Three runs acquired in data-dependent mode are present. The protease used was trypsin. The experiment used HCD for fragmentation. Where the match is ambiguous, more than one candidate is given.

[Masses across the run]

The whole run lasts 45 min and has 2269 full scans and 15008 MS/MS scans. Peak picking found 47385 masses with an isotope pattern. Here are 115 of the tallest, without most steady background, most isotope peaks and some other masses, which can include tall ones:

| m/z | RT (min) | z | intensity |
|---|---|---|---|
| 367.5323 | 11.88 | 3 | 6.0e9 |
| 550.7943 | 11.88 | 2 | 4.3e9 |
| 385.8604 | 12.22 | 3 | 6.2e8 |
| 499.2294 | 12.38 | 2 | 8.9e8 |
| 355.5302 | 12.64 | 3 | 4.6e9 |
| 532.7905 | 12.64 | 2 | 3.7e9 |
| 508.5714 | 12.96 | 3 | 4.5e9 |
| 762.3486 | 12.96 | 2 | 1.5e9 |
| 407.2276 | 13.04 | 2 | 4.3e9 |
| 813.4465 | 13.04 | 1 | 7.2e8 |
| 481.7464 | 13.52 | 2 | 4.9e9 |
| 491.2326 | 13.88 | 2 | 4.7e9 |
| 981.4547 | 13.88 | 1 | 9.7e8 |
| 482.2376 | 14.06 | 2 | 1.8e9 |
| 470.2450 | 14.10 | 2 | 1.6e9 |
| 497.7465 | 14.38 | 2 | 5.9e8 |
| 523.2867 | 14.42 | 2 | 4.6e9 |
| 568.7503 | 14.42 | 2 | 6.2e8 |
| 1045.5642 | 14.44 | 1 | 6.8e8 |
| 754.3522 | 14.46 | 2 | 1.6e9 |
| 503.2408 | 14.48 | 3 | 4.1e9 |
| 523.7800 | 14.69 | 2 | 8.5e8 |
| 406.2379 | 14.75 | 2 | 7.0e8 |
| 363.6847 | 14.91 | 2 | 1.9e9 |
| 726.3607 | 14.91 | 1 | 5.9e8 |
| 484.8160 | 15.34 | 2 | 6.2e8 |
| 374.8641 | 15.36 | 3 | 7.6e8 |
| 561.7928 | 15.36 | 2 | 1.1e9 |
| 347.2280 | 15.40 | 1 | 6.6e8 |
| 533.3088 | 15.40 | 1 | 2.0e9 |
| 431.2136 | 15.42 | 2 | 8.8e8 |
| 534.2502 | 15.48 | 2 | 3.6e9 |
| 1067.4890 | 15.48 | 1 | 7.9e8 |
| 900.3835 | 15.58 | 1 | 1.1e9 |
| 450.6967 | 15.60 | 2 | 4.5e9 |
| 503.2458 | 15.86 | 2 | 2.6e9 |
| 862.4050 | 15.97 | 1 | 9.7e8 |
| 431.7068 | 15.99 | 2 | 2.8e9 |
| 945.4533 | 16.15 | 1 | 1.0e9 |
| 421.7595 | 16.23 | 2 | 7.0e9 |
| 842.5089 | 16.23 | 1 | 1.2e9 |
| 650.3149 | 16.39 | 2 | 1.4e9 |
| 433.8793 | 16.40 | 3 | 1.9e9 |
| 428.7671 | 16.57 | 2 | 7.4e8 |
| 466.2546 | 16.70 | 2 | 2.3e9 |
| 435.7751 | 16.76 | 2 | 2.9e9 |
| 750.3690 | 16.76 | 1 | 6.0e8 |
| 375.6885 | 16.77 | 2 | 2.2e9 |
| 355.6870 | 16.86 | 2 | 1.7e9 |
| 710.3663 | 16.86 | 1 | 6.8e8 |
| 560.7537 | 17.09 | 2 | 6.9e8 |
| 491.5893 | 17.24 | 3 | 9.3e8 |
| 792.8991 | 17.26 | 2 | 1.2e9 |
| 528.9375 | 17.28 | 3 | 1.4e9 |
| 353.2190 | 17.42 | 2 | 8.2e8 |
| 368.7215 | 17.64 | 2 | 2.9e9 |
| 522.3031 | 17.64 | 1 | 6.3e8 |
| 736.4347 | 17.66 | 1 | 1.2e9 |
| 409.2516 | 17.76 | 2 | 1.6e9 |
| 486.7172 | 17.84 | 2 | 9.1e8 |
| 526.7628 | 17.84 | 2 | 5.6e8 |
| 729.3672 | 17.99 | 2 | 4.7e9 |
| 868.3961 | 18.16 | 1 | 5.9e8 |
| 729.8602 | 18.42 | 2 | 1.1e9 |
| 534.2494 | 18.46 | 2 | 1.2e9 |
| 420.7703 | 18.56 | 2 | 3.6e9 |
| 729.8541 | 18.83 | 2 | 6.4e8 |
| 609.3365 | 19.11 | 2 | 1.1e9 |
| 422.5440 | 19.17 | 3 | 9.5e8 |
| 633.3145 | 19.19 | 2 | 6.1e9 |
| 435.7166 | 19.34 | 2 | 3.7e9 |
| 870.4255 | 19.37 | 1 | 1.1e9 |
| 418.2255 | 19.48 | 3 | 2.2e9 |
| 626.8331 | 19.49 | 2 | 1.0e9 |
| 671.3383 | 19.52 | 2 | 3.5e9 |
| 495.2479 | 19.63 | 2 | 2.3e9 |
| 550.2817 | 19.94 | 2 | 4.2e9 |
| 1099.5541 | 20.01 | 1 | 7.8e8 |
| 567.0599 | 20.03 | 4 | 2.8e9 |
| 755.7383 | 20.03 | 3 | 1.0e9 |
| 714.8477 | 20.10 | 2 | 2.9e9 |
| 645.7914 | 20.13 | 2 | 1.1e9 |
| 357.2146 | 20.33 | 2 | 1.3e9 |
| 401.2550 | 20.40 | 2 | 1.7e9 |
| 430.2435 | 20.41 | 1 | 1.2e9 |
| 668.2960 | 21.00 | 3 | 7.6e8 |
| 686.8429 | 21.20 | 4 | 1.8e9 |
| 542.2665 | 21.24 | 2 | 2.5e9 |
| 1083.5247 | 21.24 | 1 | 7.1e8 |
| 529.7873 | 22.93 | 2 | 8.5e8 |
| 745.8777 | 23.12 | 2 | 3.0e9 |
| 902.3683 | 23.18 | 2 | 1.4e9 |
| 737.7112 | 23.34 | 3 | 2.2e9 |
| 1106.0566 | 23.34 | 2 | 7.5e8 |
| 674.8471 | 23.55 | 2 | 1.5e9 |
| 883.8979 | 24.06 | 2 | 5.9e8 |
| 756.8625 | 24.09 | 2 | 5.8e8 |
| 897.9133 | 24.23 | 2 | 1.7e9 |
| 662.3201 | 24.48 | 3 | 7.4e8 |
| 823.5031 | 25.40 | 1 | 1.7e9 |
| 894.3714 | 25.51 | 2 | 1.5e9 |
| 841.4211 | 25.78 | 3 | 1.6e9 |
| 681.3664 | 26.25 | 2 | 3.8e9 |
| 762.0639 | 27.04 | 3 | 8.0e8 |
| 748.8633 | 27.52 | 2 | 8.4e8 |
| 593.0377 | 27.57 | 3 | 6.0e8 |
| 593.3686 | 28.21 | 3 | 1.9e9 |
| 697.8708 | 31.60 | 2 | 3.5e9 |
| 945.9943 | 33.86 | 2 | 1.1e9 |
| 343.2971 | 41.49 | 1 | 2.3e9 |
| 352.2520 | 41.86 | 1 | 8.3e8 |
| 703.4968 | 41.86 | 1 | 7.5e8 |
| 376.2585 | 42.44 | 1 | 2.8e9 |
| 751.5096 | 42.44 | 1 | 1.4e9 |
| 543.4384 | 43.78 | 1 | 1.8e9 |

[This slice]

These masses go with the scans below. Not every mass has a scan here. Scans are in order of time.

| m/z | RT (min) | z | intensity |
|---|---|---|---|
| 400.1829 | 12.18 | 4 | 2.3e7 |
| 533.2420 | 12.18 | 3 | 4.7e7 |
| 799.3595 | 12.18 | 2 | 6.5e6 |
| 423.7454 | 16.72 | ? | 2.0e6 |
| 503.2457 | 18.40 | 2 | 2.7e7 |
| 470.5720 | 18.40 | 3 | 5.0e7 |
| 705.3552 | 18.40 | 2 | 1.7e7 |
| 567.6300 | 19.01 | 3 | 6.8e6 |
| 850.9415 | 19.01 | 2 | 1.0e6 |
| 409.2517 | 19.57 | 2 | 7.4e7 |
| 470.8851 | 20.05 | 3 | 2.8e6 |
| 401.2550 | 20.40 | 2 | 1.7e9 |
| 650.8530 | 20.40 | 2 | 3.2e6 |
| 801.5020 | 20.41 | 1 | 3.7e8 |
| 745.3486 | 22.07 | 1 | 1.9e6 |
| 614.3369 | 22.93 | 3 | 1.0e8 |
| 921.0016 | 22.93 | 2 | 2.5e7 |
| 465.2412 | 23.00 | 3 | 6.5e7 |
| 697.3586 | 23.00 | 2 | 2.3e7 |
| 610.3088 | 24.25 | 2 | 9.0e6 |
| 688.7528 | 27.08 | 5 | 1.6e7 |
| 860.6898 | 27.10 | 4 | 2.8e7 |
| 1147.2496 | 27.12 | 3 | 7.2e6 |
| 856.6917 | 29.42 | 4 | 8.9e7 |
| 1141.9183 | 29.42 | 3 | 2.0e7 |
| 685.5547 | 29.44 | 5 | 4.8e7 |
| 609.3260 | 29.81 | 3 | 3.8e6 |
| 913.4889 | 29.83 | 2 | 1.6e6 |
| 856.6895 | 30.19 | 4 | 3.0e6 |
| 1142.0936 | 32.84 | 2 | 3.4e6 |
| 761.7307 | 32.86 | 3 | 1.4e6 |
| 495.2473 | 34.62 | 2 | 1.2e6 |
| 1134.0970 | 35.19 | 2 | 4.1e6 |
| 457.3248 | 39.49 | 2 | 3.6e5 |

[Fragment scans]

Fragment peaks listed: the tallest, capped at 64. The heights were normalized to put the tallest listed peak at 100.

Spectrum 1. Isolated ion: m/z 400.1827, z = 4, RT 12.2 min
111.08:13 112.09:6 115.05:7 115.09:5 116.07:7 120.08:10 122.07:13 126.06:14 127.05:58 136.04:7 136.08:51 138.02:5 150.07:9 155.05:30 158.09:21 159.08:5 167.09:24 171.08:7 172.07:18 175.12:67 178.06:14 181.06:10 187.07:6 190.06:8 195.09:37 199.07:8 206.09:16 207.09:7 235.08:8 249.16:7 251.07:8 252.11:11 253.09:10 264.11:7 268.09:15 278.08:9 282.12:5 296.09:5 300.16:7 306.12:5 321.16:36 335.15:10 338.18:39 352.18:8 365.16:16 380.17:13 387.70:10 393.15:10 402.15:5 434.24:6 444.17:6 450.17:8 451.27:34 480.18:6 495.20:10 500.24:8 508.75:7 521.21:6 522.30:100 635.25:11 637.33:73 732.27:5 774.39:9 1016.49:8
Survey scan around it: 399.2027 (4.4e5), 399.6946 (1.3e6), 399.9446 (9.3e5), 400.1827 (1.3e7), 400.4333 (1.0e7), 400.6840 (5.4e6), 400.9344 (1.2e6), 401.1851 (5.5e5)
Fragment annotation: 175.12 y1+ +R; 338.18 y2+ +Y; 451.27 y3+ +L; 522.30 y4+ +A; 637.33 y5+ +D; 774.39 y6+ +H; 387.70 y6++; 1016.49 y9+ +GAN; 508.75 y9++; 172.07 b2+ +GN; 158.09 y1-NH3+; 321.16 y2-NH3+; 434.24 y3-NH3+; 500.24 y9-NH3++; 155.05 b2-NH3+; 159.08 DA-CO internal; 167.09 GH-CO internal; 187.07 DA internal; 195.09 GH internal; 252.11 NH internal; 253.09 HD internal; 264.11 SGH-H2O internal; 282.12 SGH internal; 300.16 DAL internal; 380.17 HGAN internal; 112.09 R-NH3 immonium; 136.08 Y immonium
Possible identities:
  GNESGHGANHDALYR (almost certain, 99%)

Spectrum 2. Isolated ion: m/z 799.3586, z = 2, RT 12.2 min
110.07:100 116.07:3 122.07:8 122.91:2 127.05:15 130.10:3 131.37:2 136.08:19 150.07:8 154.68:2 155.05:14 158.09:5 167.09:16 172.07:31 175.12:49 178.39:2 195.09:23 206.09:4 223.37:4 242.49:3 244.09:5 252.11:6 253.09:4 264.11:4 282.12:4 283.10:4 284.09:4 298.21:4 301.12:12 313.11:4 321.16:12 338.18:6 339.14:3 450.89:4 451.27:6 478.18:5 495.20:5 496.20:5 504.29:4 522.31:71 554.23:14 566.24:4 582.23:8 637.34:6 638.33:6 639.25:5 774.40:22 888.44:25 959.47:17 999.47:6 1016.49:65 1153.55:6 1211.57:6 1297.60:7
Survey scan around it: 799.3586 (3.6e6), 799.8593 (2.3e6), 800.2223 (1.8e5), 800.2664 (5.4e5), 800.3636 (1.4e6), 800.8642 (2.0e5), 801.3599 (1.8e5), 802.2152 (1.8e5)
Same neutral mass as scan 1, at another charge and at about the same time. Recurring here: that scan's b2+, y1+, y2+, y3+, y4+, y6+ and y9+.
Fragment annotation: 175.12 y1+ +R; 338.18 y2+ +Y; 451.27 y3+ +L; 522.31 y4+ +A; 774.40 y6+ +HD; 888.44 y7+ +N; 959.47 y8+ +A; 1016.49 y9+ +G; 1153.55 y10+ +H; 1297.60 y12+ +SG; 172.07 b2+ +GN; 301.12 b3+ +E; 582.23 b6+ +SGH; 639.25 b7+ +G; 158.09 y1-NH3+; 321.16 y2-NH3+; 999.47 y9-NH3+; 155.05 b2-NH3+; 283.10 b3-H2O+; 284.09 b3-NH3+; 554.23 a6+; 167.09 GH-CO internal; 195.09 GH internal; 244.09 NE internal; 252.11 NH internal; 253.09 HD internal; 264.11 SGH-H2O internal; 282.12 SGH internal; 339.14 SGHG internal; 110.07 H immonium; 136.08 Y immonium
Possible identities:
  GNESGHGANHDALYR (almost certain, 99%)

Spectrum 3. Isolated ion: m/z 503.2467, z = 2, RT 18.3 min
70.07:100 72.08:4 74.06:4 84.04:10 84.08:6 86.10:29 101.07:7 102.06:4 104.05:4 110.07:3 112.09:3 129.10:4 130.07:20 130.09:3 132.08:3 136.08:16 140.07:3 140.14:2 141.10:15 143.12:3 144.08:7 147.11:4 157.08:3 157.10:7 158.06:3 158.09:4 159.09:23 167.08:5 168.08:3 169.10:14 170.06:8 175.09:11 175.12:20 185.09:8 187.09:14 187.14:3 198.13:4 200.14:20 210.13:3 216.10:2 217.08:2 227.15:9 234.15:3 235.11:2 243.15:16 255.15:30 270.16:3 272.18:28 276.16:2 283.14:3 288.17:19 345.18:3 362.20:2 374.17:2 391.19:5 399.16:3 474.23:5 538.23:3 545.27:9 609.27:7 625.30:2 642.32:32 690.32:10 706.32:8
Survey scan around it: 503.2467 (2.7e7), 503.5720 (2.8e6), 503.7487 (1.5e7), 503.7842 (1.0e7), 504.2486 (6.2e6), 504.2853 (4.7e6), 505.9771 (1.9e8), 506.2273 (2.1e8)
Fragment annotation: 175.12 y1+ +R; 391.19 y3+ +SE; 538.23 y4+ +M[Oxidation]; 609.27 y5+ +A; 706.32 y6+ +P; 158.09 y1-NH3+; 374.17 y3-NH3+; 474.23 y4-CH4SO+; 545.27 y5-CH4SO+; 642.32 y6-CH4SO+; 272.18 a2+; 70.07 P immonium; 84.04 E-H2O immonium; 86.10 L/I immonium; 102.06 E immonium; 104.05 M immonium; 112.09 R-NH3 immonium; 159.09 W immonium
Possible identities:
  WLPAM[Oxidation]SER (almost certain, 99%)

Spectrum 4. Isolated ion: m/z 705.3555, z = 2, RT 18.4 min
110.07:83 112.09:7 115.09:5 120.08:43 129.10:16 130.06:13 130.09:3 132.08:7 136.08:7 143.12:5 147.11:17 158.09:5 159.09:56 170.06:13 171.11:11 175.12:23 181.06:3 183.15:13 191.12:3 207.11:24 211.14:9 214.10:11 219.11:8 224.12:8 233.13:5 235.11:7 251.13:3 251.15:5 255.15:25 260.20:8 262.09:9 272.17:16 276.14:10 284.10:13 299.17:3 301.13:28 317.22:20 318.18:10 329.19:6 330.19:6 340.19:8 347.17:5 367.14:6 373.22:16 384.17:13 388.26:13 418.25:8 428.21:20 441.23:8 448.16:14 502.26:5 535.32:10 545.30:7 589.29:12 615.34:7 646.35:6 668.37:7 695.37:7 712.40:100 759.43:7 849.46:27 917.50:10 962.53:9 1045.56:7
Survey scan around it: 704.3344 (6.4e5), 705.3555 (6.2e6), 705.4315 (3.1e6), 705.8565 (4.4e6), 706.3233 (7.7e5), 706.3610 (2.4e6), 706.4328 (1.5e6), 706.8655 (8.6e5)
Fragment annotation: 175.12 y1+ +R; 272.17 y2+ +P; 373.22 y3+ +T; 502.26 y4+ +E; 615.34 y5+ +L; 712.40 y6+ +P; 849.46 y7+ +H; 301.13 b2+ +WN; 448.16 b3+ +M[Oxidation]; 158.09 y1-NH3+; 255.15 y2-NH3+; 299.17 y5-H2O++; 695.37 y6-NH3+; 284.10 b2-NH3+; 384.17 b3-CH4SO+; 183.15 PL-CO internal; 211.14 PL internal; 251.15 LH internal; 262.09 NM[Oxidation] internal; 340.19 PLE internal; 441.23 PLET internal; 110.07 H immonium; 112.09 R-NH3 immonium; 159.09 W immonium
Possible identities:
  WNM[Oxidation]LHPLETPR (almost certain, 99%)

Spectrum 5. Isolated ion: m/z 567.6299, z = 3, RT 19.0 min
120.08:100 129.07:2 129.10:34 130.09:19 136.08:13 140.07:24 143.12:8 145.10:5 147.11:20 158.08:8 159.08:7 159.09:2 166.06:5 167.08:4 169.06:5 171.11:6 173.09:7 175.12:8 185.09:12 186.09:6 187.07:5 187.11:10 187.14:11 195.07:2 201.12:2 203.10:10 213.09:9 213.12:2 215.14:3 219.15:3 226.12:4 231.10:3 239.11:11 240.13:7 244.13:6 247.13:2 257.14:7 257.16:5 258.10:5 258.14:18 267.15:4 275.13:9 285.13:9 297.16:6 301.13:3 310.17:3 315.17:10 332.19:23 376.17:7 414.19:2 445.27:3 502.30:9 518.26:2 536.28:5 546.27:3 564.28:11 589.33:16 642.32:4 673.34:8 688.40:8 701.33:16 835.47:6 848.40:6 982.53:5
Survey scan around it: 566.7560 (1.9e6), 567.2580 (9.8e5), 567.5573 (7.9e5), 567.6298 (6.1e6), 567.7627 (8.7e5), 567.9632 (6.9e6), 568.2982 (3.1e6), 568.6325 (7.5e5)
Fragment annotation: 147.11 y1+ +K; 332.19 y3+ +GQ; 445.27 y4+ +I; 502.30 y5+ +G; 589.33 y6+ +S; 688.40 y7+ +V; 835.47 y8+ +F; 982.53 y9+ +F; 231.10 b2+ +ET; 129.10 y1-H2O+; 130.09 y1-NH3+; 257.16 y2-H2O+; 258.14 y2-NH3+; 315.17 y3-NH3+; 213.09 b2-H2O+; 564.28 b5-H2O+; 701.33 b6-H2O+; 848.40 b7-H2O+; 203.10 a2+; 143.12 GI-CO internal; 171.11 GI internal; 186.09 GQ internal; 187.11 VS internal; 187.14 TI-CO internal; 215.14 TI internal; 226.12 VSG-H2O internal; 239.11 TH internal; 244.13 VSG internal; 247.13 HH-CO internal; 257.14 HF-CO internal; 275.13 HH internal; 285.13 HF internal; 376.17 THH internal; 120.08 F immonium
Possible identities:
  ETITHHFFVSGIGQK (almost certain, 99%)

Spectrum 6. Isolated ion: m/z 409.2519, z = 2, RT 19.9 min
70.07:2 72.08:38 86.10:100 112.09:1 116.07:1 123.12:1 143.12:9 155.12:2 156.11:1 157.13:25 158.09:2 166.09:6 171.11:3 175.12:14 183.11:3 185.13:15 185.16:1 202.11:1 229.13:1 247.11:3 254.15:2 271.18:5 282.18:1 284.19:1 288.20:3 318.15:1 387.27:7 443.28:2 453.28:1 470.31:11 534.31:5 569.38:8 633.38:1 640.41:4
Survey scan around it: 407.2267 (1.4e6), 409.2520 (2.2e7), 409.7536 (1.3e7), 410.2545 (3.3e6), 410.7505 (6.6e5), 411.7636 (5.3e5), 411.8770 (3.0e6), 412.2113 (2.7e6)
Fragment annotation: 175.12 y1+ +R; 288.20 y2+ +L; 387.27 y3+ +V; 534.31 y4+ +M[Oxidation]; 633.38 y5+ +V; 185.13 b2+ +LA; 284.19 b3+ +V; 158.09 y1-NH3+; 271.18 y2-NH3+; 470.31 y4-CH4SO+; 569.38 y5-CH4SO+; 640.41 y6-CH4SO+; 157.13 a2+; 143.12 AV-CO internal; 171.11 AV internal; 247.11 VM[Oxidation] internal; 318.15 AVM[Oxidation] internal; 72.08 V immonium; 86.10 L/I immonium; 112.09 R-NH3 immonium
Possible identities:
  LAVM[Oxidation]VLR (almost certain, 99%)

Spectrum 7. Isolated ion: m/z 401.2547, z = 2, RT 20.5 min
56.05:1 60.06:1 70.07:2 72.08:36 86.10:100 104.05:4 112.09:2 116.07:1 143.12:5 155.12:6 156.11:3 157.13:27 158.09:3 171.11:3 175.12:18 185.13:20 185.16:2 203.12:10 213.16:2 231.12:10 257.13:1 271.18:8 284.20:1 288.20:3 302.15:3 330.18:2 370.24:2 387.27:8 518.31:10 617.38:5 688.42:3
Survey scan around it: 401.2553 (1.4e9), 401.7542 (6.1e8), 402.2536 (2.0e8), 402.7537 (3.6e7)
Compared with scan 6, the neutral mass is about 15.99 Da lighter. The peaks in common include scan 6's b2+, b3+, y1+, y2+ and y3+. Moved by the same mass: that scan's y4+ to 518.31, y5+ to 617.38.
Fragment annotation: 175.12 y1+ +R; 288.20 y2+ +L; 387.27 y3+ +V; 518.31 y4+ +M; 617.38 y5+ +V; 688.42 y6+ +A; 185.13 b2+ +LA; 284.20 b3+ +V; 158.09 y1-NH3+; 271.18 y2-NH3+; 370.24 y3-NH3+; 157.13 a2+; 143.12 AV-CO internal; 171.11 AV internal; 185.16 VL-CO internal; 203.12 VM-CO internal; 213.16 VL internal; 231.12 VM internal; 302.15 AVM internal; 330.18 VMV internal; 72.08 V immonium; 86.10 L/I immonium; 104.05 M immonium; 112.09 R-NH3 immonium
Possible identities:
  LAVMVLR (almost certain, 99%)

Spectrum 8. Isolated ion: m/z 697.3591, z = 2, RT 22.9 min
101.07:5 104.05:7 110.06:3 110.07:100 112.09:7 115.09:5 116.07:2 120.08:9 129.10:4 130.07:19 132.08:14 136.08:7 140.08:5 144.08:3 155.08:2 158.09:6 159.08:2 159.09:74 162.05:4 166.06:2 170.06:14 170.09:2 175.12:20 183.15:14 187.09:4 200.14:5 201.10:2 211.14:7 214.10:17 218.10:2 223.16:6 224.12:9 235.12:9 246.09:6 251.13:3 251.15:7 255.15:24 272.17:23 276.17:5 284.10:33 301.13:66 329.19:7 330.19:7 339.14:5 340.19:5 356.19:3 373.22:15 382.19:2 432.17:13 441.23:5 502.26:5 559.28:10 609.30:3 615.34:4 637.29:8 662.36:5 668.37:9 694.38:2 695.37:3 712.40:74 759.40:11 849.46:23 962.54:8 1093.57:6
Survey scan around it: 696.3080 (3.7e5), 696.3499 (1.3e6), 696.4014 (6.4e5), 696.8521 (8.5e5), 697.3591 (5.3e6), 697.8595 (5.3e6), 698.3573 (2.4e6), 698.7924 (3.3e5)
Compared with scan 4, this peptide measures about 15.99 Da lighter. Recurring here: that scan's b2+, y1+, y2+, y3+, y4+, y5+, y6+ and y7+. Shifted by that mass: that scan's b3+ to 432.17.
Fragment annotation: 175.12 y1+ +R; 272.17 y2+ +P; 373.22 y3+ +T; 502.26 y4+ +E; 615.34 y5+ +L; 712.40 y6+ +P; 849.46 y7+ +H; 962.54 y8+ +L; 1093.57 y9+ +M; 301.13 b2+ +WN; 432.17 b3+ +M; 158.09 y1-NH3+; 255.15 y2-NH3+; 356.19 y3-NH3+; 694.38 y6-H2O+; 695.37 y6-NH3+; 284.10 b2-NH3+; 183.15 PL-CO internal; 211.14 PL internal; 218.10 NM-CO internal; 223.16 LH-CO internal; 235.12 HP internal; 246.09 NM internal; 251.15 LH internal; 340.19 PLE internal; 382.19 MLH internal; 441.23 PLET internal; 104.05 M immonium; 110.07 H immonium; 112.09 R-NH3 immonium; 159.09 W immonium
Possible identities:
  WNMLHPLETPR (almost certain, 99%)

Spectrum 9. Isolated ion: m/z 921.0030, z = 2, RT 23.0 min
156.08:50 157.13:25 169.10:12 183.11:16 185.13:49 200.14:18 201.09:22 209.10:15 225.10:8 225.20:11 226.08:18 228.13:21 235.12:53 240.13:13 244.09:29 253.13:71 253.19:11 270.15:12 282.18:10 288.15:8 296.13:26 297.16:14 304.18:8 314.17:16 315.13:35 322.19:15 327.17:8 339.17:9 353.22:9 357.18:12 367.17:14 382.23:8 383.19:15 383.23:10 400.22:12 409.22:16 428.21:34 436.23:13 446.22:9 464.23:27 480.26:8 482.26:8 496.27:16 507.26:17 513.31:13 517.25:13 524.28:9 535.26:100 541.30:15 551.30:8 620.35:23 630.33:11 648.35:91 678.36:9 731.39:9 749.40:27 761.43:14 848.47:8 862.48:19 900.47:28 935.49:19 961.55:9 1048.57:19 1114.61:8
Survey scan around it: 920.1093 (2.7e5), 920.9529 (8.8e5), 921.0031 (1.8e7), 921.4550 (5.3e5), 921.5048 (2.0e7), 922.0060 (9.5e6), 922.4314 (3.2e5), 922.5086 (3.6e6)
Fragment annotation: 156.08 y1+ +H; 253.13 y2+ +P; 900.47 y9+; 1114.61 y11+ +TL; 185.13 b2+ +LA; 314.17 b3+ +E; 428.21 b4+ +N; 541.30 b5+ +L; 235.12 y2-H2O+; 524.28 b5-NH3+; 157.13 a2+; 400.22 a4+; 513.31 a5+; 240.13 PAA internal; 270.15 SVT-H2O internal; 282.18 LPA internal; 288.15 SVT internal; 296.13 ASH internal; 315.13 AEN internal; 322.19 HAI internal; 327.17 PAAS internal; 339.17 ENL-H2O internal; 353.22 LPAA internal; 357.18 ENL internal; 367.17 AASH internal; 383.23 TLPA internal; 409.22 SHAI internal; 464.23 PAASH internal; 535.26 PAASHA internal
Possible identities:
  LAENLSVTLPAASHAIPH (more likely than not, 80%)

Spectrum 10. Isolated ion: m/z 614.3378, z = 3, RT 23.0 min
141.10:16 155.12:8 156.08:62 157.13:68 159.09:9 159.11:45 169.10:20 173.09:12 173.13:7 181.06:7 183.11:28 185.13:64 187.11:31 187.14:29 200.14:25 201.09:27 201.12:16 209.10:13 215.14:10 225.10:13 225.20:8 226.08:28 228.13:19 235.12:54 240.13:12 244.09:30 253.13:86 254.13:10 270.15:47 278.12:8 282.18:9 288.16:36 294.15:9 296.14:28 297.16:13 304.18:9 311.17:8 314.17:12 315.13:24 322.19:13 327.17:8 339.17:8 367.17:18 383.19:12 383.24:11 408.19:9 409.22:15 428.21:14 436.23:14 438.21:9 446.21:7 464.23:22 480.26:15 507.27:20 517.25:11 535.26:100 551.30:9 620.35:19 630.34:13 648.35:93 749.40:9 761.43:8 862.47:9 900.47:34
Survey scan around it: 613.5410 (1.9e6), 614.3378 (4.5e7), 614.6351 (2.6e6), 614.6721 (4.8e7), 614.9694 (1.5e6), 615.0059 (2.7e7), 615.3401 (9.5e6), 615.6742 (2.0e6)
Fragment annotation: 156.08 y1+ +H; 253.13 y2+ +P; 900.47 y9+; 185.13 b2+ +LA; 314.17 b3+ +E; 428.21 b4+ +N; 235.12 y2-H2O+; 157.13 a2+; 240.13 PAA internal; 270.15 SVT-H2O internal; 278.12 ASH-H2O internal; 282.18 LPA internal; 288.16 SVT internal; 296.14 ASH internal; 315.13 AEN internal; 322.19 HAI internal; 327.17 PAAS internal; 367.17 AASH internal; 409.22 SHAI internal; 464.23 PAASH internal; 535.26 PAASHA internal
Possible identities:
  LAENLSVTLPAASHAIPH (more likely than not, 65%)

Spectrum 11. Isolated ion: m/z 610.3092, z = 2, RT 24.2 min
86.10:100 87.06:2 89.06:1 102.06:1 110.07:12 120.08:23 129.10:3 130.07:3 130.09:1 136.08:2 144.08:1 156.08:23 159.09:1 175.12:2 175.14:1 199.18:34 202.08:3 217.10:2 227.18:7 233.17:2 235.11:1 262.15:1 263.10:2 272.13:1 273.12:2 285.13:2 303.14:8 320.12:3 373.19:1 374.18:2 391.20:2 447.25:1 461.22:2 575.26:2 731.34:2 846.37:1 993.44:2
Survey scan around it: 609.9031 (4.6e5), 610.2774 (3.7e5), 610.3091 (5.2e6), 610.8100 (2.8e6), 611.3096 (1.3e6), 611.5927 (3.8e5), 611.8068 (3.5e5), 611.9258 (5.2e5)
Fragment annotation: 156.08 y1+ +H; 303.14 y2+ +F; 374.18 y3+ +A; 461.22 y4+ +S; 575.26 y5+ +N; 731.34 y7+ +GV; 846.37 y8+ +D; 993.44 y9+ +F; 227.18 b2+ +II; 285.13 y2-H2O+; 199.18 a2+; 202.08 NS internal; 235.11 FD-CO internal; 263.10 FD internal; 272.13 DGV internal; 273.12 NSA internal; 320.12 FDG internal; 86.10 L/I immonium; 87.06 N immonium; 110.07 H immonium; 120.08 F immonium
Possible identities:
  IIFDGVNSAFH (almost certain, 99%)

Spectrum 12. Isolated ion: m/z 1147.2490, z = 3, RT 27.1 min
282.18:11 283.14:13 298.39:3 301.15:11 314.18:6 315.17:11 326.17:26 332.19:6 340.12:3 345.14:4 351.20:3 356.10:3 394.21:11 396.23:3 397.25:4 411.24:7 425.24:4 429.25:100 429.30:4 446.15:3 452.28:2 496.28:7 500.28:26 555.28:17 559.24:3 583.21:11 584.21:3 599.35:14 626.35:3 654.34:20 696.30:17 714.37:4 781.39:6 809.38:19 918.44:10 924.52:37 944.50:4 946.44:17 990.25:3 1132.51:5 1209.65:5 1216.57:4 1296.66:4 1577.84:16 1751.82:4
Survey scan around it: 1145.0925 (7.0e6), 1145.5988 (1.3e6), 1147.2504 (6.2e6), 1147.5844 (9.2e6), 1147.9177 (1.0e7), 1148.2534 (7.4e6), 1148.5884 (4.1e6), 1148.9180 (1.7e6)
Fragment annotation: 332.19 y3+ +QGK; 429.25 y4+ +P; 500.28 y5+ +A; 599.35 y6+ +V; 714.37 y7+ +D; 924.52 y9+ +PL; 1209.65 y12+ +GEV; 1296.66 y13+ +S; 1577.84 y16+ +PLA; 340.12 b3+ +HSD; 583.21 b5+ +NE; 696.30 b6+ +L; 809.38 b7+ +L; 946.44 b8+ +H; 1132.51 b9+ +W; 314.18 y3-H2O+; 315.17 y3-NH3+; 411.24 y4-H2O+; 918.44 a8+; 282.18 PLA internal; 283.14 PQG internal; 301.15 DGK internal; 326.17 EVP internal; 345.14 ASGE internal; 396.23 VAPQ internal; 425.24 VPLD internal; 446.15 SDNE internal; 496.28 PLDVA internal; 555.28 PLASGE internal
Possible identities:
  HSDNELLHWM[Oxidation]VALDGKPLASGEVPLDVAPQGK (highly likely, 90%)

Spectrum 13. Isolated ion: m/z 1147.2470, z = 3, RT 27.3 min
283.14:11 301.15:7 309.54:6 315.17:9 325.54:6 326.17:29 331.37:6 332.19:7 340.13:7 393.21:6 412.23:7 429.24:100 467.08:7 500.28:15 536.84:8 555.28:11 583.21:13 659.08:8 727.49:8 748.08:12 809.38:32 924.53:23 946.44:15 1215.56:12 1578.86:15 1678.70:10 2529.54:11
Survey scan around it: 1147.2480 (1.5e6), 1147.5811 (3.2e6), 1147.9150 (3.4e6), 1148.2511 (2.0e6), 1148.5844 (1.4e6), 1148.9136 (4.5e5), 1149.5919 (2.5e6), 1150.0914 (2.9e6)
Same precursor as scan 12 and at about the same time. Shared peaks include scan 12's b3+, b5+, b7+, b8+, y3+, y4+, y5+ and y9+.
Fragment annotation: 332.19 y3+ +QGK; 429.24 y4+ +P; 500.28 y5+ +A; 924.53 y9+; 340.13 b3+ +HSD; 583.21 b5+ +NE; 809.38 b7+ +LL; 946.44 b8+ +H; 315.17 y3-NH3+; 1215.56 b10-CH4SO+; 283.14 PQG internal; 301.15 DGK internal; 326.17 EVP internal; 555.28 PLASGE internal
Possible identities:
  HSDNELLHWM[Oxidation]VALDGKPLASGEVPLDVAPQGK (highly likely, 90%)

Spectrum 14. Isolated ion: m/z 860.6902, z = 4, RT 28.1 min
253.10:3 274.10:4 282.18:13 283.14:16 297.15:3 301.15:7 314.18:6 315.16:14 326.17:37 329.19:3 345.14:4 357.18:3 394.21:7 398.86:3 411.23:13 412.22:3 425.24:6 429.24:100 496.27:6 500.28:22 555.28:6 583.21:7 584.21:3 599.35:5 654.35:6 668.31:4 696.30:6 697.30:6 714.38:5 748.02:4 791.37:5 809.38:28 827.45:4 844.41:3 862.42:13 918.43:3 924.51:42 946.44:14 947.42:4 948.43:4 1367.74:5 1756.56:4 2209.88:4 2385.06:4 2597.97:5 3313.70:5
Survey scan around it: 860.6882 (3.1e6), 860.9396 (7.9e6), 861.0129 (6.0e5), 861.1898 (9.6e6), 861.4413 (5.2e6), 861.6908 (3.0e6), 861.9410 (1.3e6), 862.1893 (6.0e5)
Same neutral mass as scan 12, at another charge. The peaks in common include that scan's b6+, b7+, b8+, y4+, y5+, y6+, y7+ and y9+.
Fragment annotation: 429.24 y4+; 500.28 y5+ +A; 599.35 y6+ +V; 714.38 y7+ +D; 827.45 y8+ +L; 924.51 y9+ +P; 583.21 b5+; 696.30 b6+ +L; 809.38 b7+ +L; 946.44 b8+ +H; 314.18 y3-H2O+; 315.16 y3-NH3+; 411.23 y4-H2O+; 412.22 y4-NH3+; 791.37 b7-H2O+; 274.10 SGE internal; 282.18 PLA internal; 283.14 PQG internal; 297.15 APQ internal; 301.15 DGK internal; 326.17 EVP internal; 345.14 ASGE internal; 357.18 NEL internal; 425.24 VPLD internal; 496.27 PLDVA internal
Possible identities:
  HSDNELLHWM[Oxidation]VALDGKPLASGEVPLDVAPQGK (highly likely, 90%)

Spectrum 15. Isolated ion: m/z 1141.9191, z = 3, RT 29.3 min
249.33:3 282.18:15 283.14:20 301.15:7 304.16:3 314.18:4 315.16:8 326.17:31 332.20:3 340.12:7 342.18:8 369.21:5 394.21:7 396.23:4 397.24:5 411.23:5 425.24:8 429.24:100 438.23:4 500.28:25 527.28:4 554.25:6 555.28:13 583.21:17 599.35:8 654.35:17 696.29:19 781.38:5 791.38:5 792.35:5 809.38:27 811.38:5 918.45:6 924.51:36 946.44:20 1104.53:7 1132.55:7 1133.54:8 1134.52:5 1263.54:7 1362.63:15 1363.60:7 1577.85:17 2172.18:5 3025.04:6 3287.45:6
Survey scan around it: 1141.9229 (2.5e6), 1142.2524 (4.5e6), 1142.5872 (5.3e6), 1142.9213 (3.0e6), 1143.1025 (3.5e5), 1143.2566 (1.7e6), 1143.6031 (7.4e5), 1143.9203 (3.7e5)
Against scan 13, this peptide measures about 15.98 Da lighter. The peaks in common include that scan's b3+, b5+, b7+, b8+, y3+, y4+, y5+ and y9+.
Fragment annotation: 332.20 y3+ +QGK; 429.24 y4+ +P; 500.28 y5+ +A; 599.35 y6+ +V; 924.51 y9+ +PLD; 1577.85 y16+; 340.12 b3+ +HSD; 583.21 b5+ +NE; 696.29 b6+ +L; 809.38 b7+ +L; 946.44 b8+ +H; 1263.54 b10+ +WM; 1362.63 b11+ +V; 314.18 y3-H2O+; 315.16 y3-NH3+; 411.23 y4-H2O+; 791.38 b7-H2O+; 792.35 b7-NH3+; 781.38 a7+; 282.18 PLA internal; 283.14 PQG internal; 301.15 DGK internal; 326.17 EVP internal; 369.21 PLAS internal; 396.23 VAPQ internal; 425.24 VPLD internal; 554.25 HWMV internal; 555.28 PLASGE internal
Possible identities:
  HSDNELLHWMVALDGKPLASGEVPLDVAPQGK (highly likely, 90%)

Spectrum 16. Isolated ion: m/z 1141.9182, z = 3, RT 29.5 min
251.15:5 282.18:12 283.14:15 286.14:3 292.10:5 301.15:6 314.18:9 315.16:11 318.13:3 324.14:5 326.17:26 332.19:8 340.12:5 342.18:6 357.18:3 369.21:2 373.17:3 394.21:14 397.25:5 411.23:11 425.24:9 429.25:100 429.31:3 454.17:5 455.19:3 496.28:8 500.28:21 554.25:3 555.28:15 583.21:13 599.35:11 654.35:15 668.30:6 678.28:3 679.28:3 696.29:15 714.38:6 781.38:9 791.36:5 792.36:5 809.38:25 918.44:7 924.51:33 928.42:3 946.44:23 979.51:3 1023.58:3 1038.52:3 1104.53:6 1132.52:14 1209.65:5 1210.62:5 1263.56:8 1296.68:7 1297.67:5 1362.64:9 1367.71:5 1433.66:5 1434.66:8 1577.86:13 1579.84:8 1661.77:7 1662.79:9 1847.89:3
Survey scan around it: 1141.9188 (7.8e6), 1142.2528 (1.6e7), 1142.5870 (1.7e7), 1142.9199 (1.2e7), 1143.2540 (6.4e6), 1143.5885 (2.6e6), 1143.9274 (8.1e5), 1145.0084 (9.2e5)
Same precursor as scan 15 and at about the same time. The peaks in common include scan 15's b10+, b11+, y3+, y4+, y5+, y6+, y9+ and y16+.
Fragment annotation: 332.19 y3+ +QGK; 429.25 y4+ +P; 500.28 y5+ +A; 599.35 y6+ +V; 714.38 y7+ +D; 924.51 y9+ +PL; 1023.58 y10+ +V; 1209.65 y12+ +GE; 1296.68 y13+ +S; 1367.71 y14+ +A; 1577.86 y16+ +PL; 340.12 b3+ +HSD; 454.17 b4+ +N; 583.21 b5+ +E; 696.29 b6+ +L; 809.38 b7+ +L; 946.44 b8+ +H; 1132.52 b9+ +W; 1263.56 b10+ +M; 1362.64 b11+ +V; 1433.66 b12+ +A; 1661.77 b14+ +LD; 314.18 y3-H2O+; 315.16 y3-NH3+; 411.23 y4-H2O+; 678.28 b6-H2O+; 679.28 b6-NH3+; 791.36 b7-H2O+; 792.36 b7-NH3+; 928.42 b8-H2O+; 668.30 a6+; 781.38 a7+; 918.44 a8+; 1104.53 a9+; 251.15 LH internal; 282.18 PLA internal; 283.14 PQG internal; 286.14 LDG internal; 301.15 DGK internal; 318.13 WM internal; 324.14 HW internal; 326.17 EVP internal; 357.18 NEL internal; 369.21 PLAS internal; 373.17 SGEV internal; 425.24 VPLD internal; 455.19 HWM internal; 496.28 PLDVA internal; 554.25 HWMV internal; 1434.66 b12+ 13C
Possible identities:
  HSDNELLHWMVALDGKPLASGEVPLDVAPQGK (almost certain, 99%)

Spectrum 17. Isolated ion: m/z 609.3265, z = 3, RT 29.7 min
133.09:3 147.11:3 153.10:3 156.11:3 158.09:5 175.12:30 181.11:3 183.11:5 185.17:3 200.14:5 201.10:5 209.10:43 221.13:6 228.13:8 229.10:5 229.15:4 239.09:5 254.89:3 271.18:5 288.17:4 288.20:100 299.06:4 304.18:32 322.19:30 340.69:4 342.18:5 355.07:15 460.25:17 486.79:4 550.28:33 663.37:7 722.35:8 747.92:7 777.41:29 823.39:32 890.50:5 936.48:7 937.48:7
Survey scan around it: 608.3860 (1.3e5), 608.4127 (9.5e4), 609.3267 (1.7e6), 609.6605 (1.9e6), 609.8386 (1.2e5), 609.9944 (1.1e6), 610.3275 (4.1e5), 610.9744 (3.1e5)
Fragment annotation: 175.12 y1+ +R; 288.20 y2+ +I; 460.25 y4+ +GD; 722.35 y6+ +FD; 823.39 y7+ +T; 936.48 y8+ +L; 209.10 b2+ +HA; 322.19 b3+ +L; 550.28 b5+ +PM; 663.37 b6+ +I; 777.41 b7+ +N; 890.50 b8+ +I; 158.09 y1-NH3+; 271.18 y2-NH3+; 304.18 b3-H2O+; 181.11 a2+; 200.14 IN-CO internal; 201.10 PM-CO internal; 228.13 IN internal; 229.10 PM internal; 342.18 LPM internal; 937.48 y8+ 13C
Possible identities:
  HALPMINILTFDGDIR (almost certain, 99%)

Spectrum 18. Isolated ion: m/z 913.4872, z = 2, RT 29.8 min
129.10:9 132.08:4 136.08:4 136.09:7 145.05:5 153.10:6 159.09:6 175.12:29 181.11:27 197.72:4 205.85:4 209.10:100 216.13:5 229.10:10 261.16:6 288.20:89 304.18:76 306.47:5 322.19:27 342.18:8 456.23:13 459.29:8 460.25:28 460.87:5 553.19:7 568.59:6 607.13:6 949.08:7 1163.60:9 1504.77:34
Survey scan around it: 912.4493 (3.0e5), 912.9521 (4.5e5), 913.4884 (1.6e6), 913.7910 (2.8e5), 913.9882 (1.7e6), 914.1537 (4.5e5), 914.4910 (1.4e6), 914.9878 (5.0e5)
Same neutral mass as scan 17, in a different charge state and at about the same time. The peaks in common include scan 17's b2+, b3+, y1+, y2+ and y4+.
Fragment annotation: 175.12 y1+ +R; 288.20 y2+ +I; 460.25 y4+ +GD; 1163.60 y10+; 1504.77 y13+ +PMI; 209.10 b2+ +HA; 322.19 b3+ +L; 304.18 b3-H2O+; 181.11 a2+; 229.10 PM internal; 342.18 LPM internal; 456.23 PMIN internal
Possible identities:
  HALPMINILTFDGDIR (highly likely, 90%)

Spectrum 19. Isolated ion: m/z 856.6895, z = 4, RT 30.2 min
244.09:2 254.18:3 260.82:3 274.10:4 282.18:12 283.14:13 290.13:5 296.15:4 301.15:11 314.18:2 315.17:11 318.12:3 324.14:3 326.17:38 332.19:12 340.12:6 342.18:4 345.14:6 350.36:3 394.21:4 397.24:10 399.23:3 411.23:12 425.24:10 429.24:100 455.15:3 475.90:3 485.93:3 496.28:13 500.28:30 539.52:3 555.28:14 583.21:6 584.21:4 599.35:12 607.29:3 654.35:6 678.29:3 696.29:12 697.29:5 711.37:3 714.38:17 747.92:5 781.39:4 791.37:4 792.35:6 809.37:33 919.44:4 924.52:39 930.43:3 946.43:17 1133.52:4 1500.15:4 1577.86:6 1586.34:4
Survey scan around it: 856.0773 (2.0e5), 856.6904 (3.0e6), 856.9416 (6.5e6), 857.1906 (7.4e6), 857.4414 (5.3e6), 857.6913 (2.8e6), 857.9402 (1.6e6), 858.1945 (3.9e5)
The same neutral mass as scan 16, at another charge. Shared peaks include that scan's b8+, y3+, y4+, y5+, y6+, y7+, y9+ and y16+.
Fragment annotation: 332.19 y3+ +QGK; 429.24 y4+ +P; 500.28 y5+ +A; 599.35 y6+ +V; 714.38 y7+ +D; 924.52 y9+ +PL; 1577.86 y16+; 340.12 b3+ +HSD; 583.21 b5+ +NE; 696.29 b6+ +L; 809.37 b7+ +L; 946.43 b8+ +H; 314.18 y3-H2O+; 315.17 y3-NH3+; 411.23 y4-H2O+; 678.29 b6-H2O+; 791.37 b7-H2O+; 792.35 b7-NH3+; 781.39 a7+; 274.10 SGE internal; 282.18 PLA internal; 283.14 PQG internal; 290.13 WM-CO internal; 296.15 HW-CO internal; 301.15 DGK internal; 318.12 WM internal; 324.14 HW internal; 326.17 EVP internal; 345.14 ASGE internal; 425.24 VPLD internal; 496.28 PLDVA internal; 555.28 PLASGE internal
Possible identities:
  HSDNELLHWMVALDGKPLASGEVPLDVAPQGK (highly likely, 90%)

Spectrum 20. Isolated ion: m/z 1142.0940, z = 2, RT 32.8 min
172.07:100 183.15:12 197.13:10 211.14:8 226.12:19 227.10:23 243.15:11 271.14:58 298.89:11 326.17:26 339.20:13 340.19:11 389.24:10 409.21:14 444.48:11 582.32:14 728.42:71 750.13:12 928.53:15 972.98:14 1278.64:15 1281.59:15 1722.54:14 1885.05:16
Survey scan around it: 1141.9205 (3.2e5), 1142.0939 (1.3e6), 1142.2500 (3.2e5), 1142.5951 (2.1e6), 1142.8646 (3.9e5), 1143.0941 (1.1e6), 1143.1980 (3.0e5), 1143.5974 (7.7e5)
Fragment annotation: 389.24 y3+ +LEK; 728.42 y6+ +PEL; 928.53 y8+ +SL; 172.07 b2+ +GN; 271.14 b3+ +V; 243.15 a3+; 183.15 PL-CO internal; 211.14 PL internal; 227.10 PE internal; 326.17 IDP internal; 340.19 LPE internal
Possible identities:
  GNVIDPLDM[Oxidation]VDGISLPELLEK (highly likely, 90%)

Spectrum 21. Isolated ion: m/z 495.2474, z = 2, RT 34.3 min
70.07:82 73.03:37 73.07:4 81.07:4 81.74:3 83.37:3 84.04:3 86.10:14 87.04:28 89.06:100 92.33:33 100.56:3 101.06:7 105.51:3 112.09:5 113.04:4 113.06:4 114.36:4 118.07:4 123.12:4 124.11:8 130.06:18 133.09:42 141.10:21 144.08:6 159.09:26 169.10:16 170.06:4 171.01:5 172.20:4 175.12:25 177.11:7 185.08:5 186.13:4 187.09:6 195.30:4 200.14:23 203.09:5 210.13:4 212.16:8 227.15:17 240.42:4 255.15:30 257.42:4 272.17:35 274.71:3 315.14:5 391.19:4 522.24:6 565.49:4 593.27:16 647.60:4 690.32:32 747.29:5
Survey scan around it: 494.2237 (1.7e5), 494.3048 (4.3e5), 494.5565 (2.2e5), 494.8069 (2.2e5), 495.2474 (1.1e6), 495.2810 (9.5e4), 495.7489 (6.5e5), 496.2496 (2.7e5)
Relative to scan 3, the neutral mass is about 16.00 Da lighter. The peaks in common include that scan's y1+ and y3+. Moved by the same mass: scan 3's y4+ to 522.24, y5+ to 593.27, y6+ to 690.32.
Fragment annotation: 175.12 y1+ +R; 391.19 y3+ +SE; 522.24 y4+ +M; 593.27 y5+ +A; 690.32 y6+ +P; 272.17 a2+; 70.07 P immonium; 84.04 E-H2O immonium; 86.10 L/I immonium; 112.09 R-NH3 immonium; 159.09 W immonium
Possible identities:
  WLPAMSER (almost certain, 99%)

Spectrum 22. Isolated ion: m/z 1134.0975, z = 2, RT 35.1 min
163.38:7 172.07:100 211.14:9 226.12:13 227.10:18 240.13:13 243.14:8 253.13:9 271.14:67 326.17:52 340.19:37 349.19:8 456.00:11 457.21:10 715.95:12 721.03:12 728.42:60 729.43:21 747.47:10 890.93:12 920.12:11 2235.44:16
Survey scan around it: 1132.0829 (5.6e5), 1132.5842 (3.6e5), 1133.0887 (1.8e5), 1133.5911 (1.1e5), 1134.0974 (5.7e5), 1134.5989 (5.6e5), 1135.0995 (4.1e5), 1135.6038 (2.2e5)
Relative to scan 20, the neutral mass is about 15.99 Da lighter. Shared peaks include scan 20's b2+, b3+ and y6+.
Fragment annotation: 728.42 y6+; 172.07 b2+ +GN; 271.14 b3+ +V; 253.13 b3-H2O+; 243.14 a3+; 211.14 PL internal; 227.10 PE internal; 326.17 IDP internal; 340.19 LPE internal; 457.21 PLDM internal
Possible identities:
  GNVIDPLDMVDGISLPELLEK (about even, 60%)

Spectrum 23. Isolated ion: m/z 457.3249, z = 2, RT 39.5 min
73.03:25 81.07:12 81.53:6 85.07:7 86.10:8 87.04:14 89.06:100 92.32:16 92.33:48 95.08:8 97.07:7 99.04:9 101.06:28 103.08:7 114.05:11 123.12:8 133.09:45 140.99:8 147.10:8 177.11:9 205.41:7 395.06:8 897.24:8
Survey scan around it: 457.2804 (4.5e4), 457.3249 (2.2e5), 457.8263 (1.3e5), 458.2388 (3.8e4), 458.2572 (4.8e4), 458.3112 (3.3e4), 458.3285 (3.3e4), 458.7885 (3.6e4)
Fragment annotation: -
Possible identities: no reliable match

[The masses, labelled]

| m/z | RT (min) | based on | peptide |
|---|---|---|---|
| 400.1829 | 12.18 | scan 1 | GNESGHGANHDALYR |
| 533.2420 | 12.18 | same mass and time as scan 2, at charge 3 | GNESGHGANHDALYR |
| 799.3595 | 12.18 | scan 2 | GNESGHGANHDALYR |
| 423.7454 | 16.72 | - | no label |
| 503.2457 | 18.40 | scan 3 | WLPAM[Oxidation]SER |
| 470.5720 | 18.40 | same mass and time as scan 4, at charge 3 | WNM[Oxidation]LHPLETPR |
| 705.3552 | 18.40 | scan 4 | WNM[Oxidation]LHPLETPR |
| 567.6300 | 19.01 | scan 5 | ETITHHFFVSGIGQK |
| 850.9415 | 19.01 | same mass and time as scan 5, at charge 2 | ETITHHFFVSGIGQK |
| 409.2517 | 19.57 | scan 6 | LAVM[Oxidation]VLR |
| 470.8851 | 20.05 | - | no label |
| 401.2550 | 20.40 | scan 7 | LAVMVLR |
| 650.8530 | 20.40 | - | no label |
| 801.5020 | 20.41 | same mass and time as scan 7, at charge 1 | LAVMVLR |
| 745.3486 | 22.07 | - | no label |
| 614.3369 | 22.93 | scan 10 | LAENLSVTLPAASHAIPH (uncertain) |
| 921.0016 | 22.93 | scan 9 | LAENLSVTLPAASHAIPH (uncertain) |
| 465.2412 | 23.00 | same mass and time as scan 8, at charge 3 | WNMLHPLETPR |
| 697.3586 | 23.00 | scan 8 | WNMLHPLETPR |
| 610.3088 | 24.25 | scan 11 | IIFDGVNSAFH |
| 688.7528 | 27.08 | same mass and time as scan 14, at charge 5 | HSDNELLHWM[Oxidation]VALDGKPLASGEVPLDVAPQGK |
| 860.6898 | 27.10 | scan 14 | HSDNELLHWM[Oxidation]VALDGKPLASGEVPLDVAPQGK |
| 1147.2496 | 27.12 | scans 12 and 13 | HSDNELLHWM[Oxidation]VALDGKPLASGEVPLDVAPQGK |
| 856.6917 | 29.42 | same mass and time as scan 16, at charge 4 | HSDNELLHWMVALDGKPLASGEVPLDVAPQGK |
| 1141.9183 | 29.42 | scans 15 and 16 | HSDNELLHWMVALDGKPLASGEVPLDVAPQGK |
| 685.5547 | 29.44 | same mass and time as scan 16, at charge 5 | HSDNELLHWMVALDGKPLASGEVPLDVAPQGK |
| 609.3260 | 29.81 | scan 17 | HALPMINILTFDGDIR |
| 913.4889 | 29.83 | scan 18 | HALPMINILTFDGDIR |
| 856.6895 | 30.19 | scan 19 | HSDNELLHWMVALDGKPLASGEVPLDVAPQGK |
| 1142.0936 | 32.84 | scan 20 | GNVIDPLDM[Oxidation]VDGISLPELLEK |
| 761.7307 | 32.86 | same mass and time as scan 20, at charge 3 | GNVIDPLDM[Oxidation]VDGISLPELLEK |
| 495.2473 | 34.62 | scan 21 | WLPAMSER |
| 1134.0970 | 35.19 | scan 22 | GNVIDPLDMVDGISLPELLEK (uncertain) |
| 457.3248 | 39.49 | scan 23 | no label |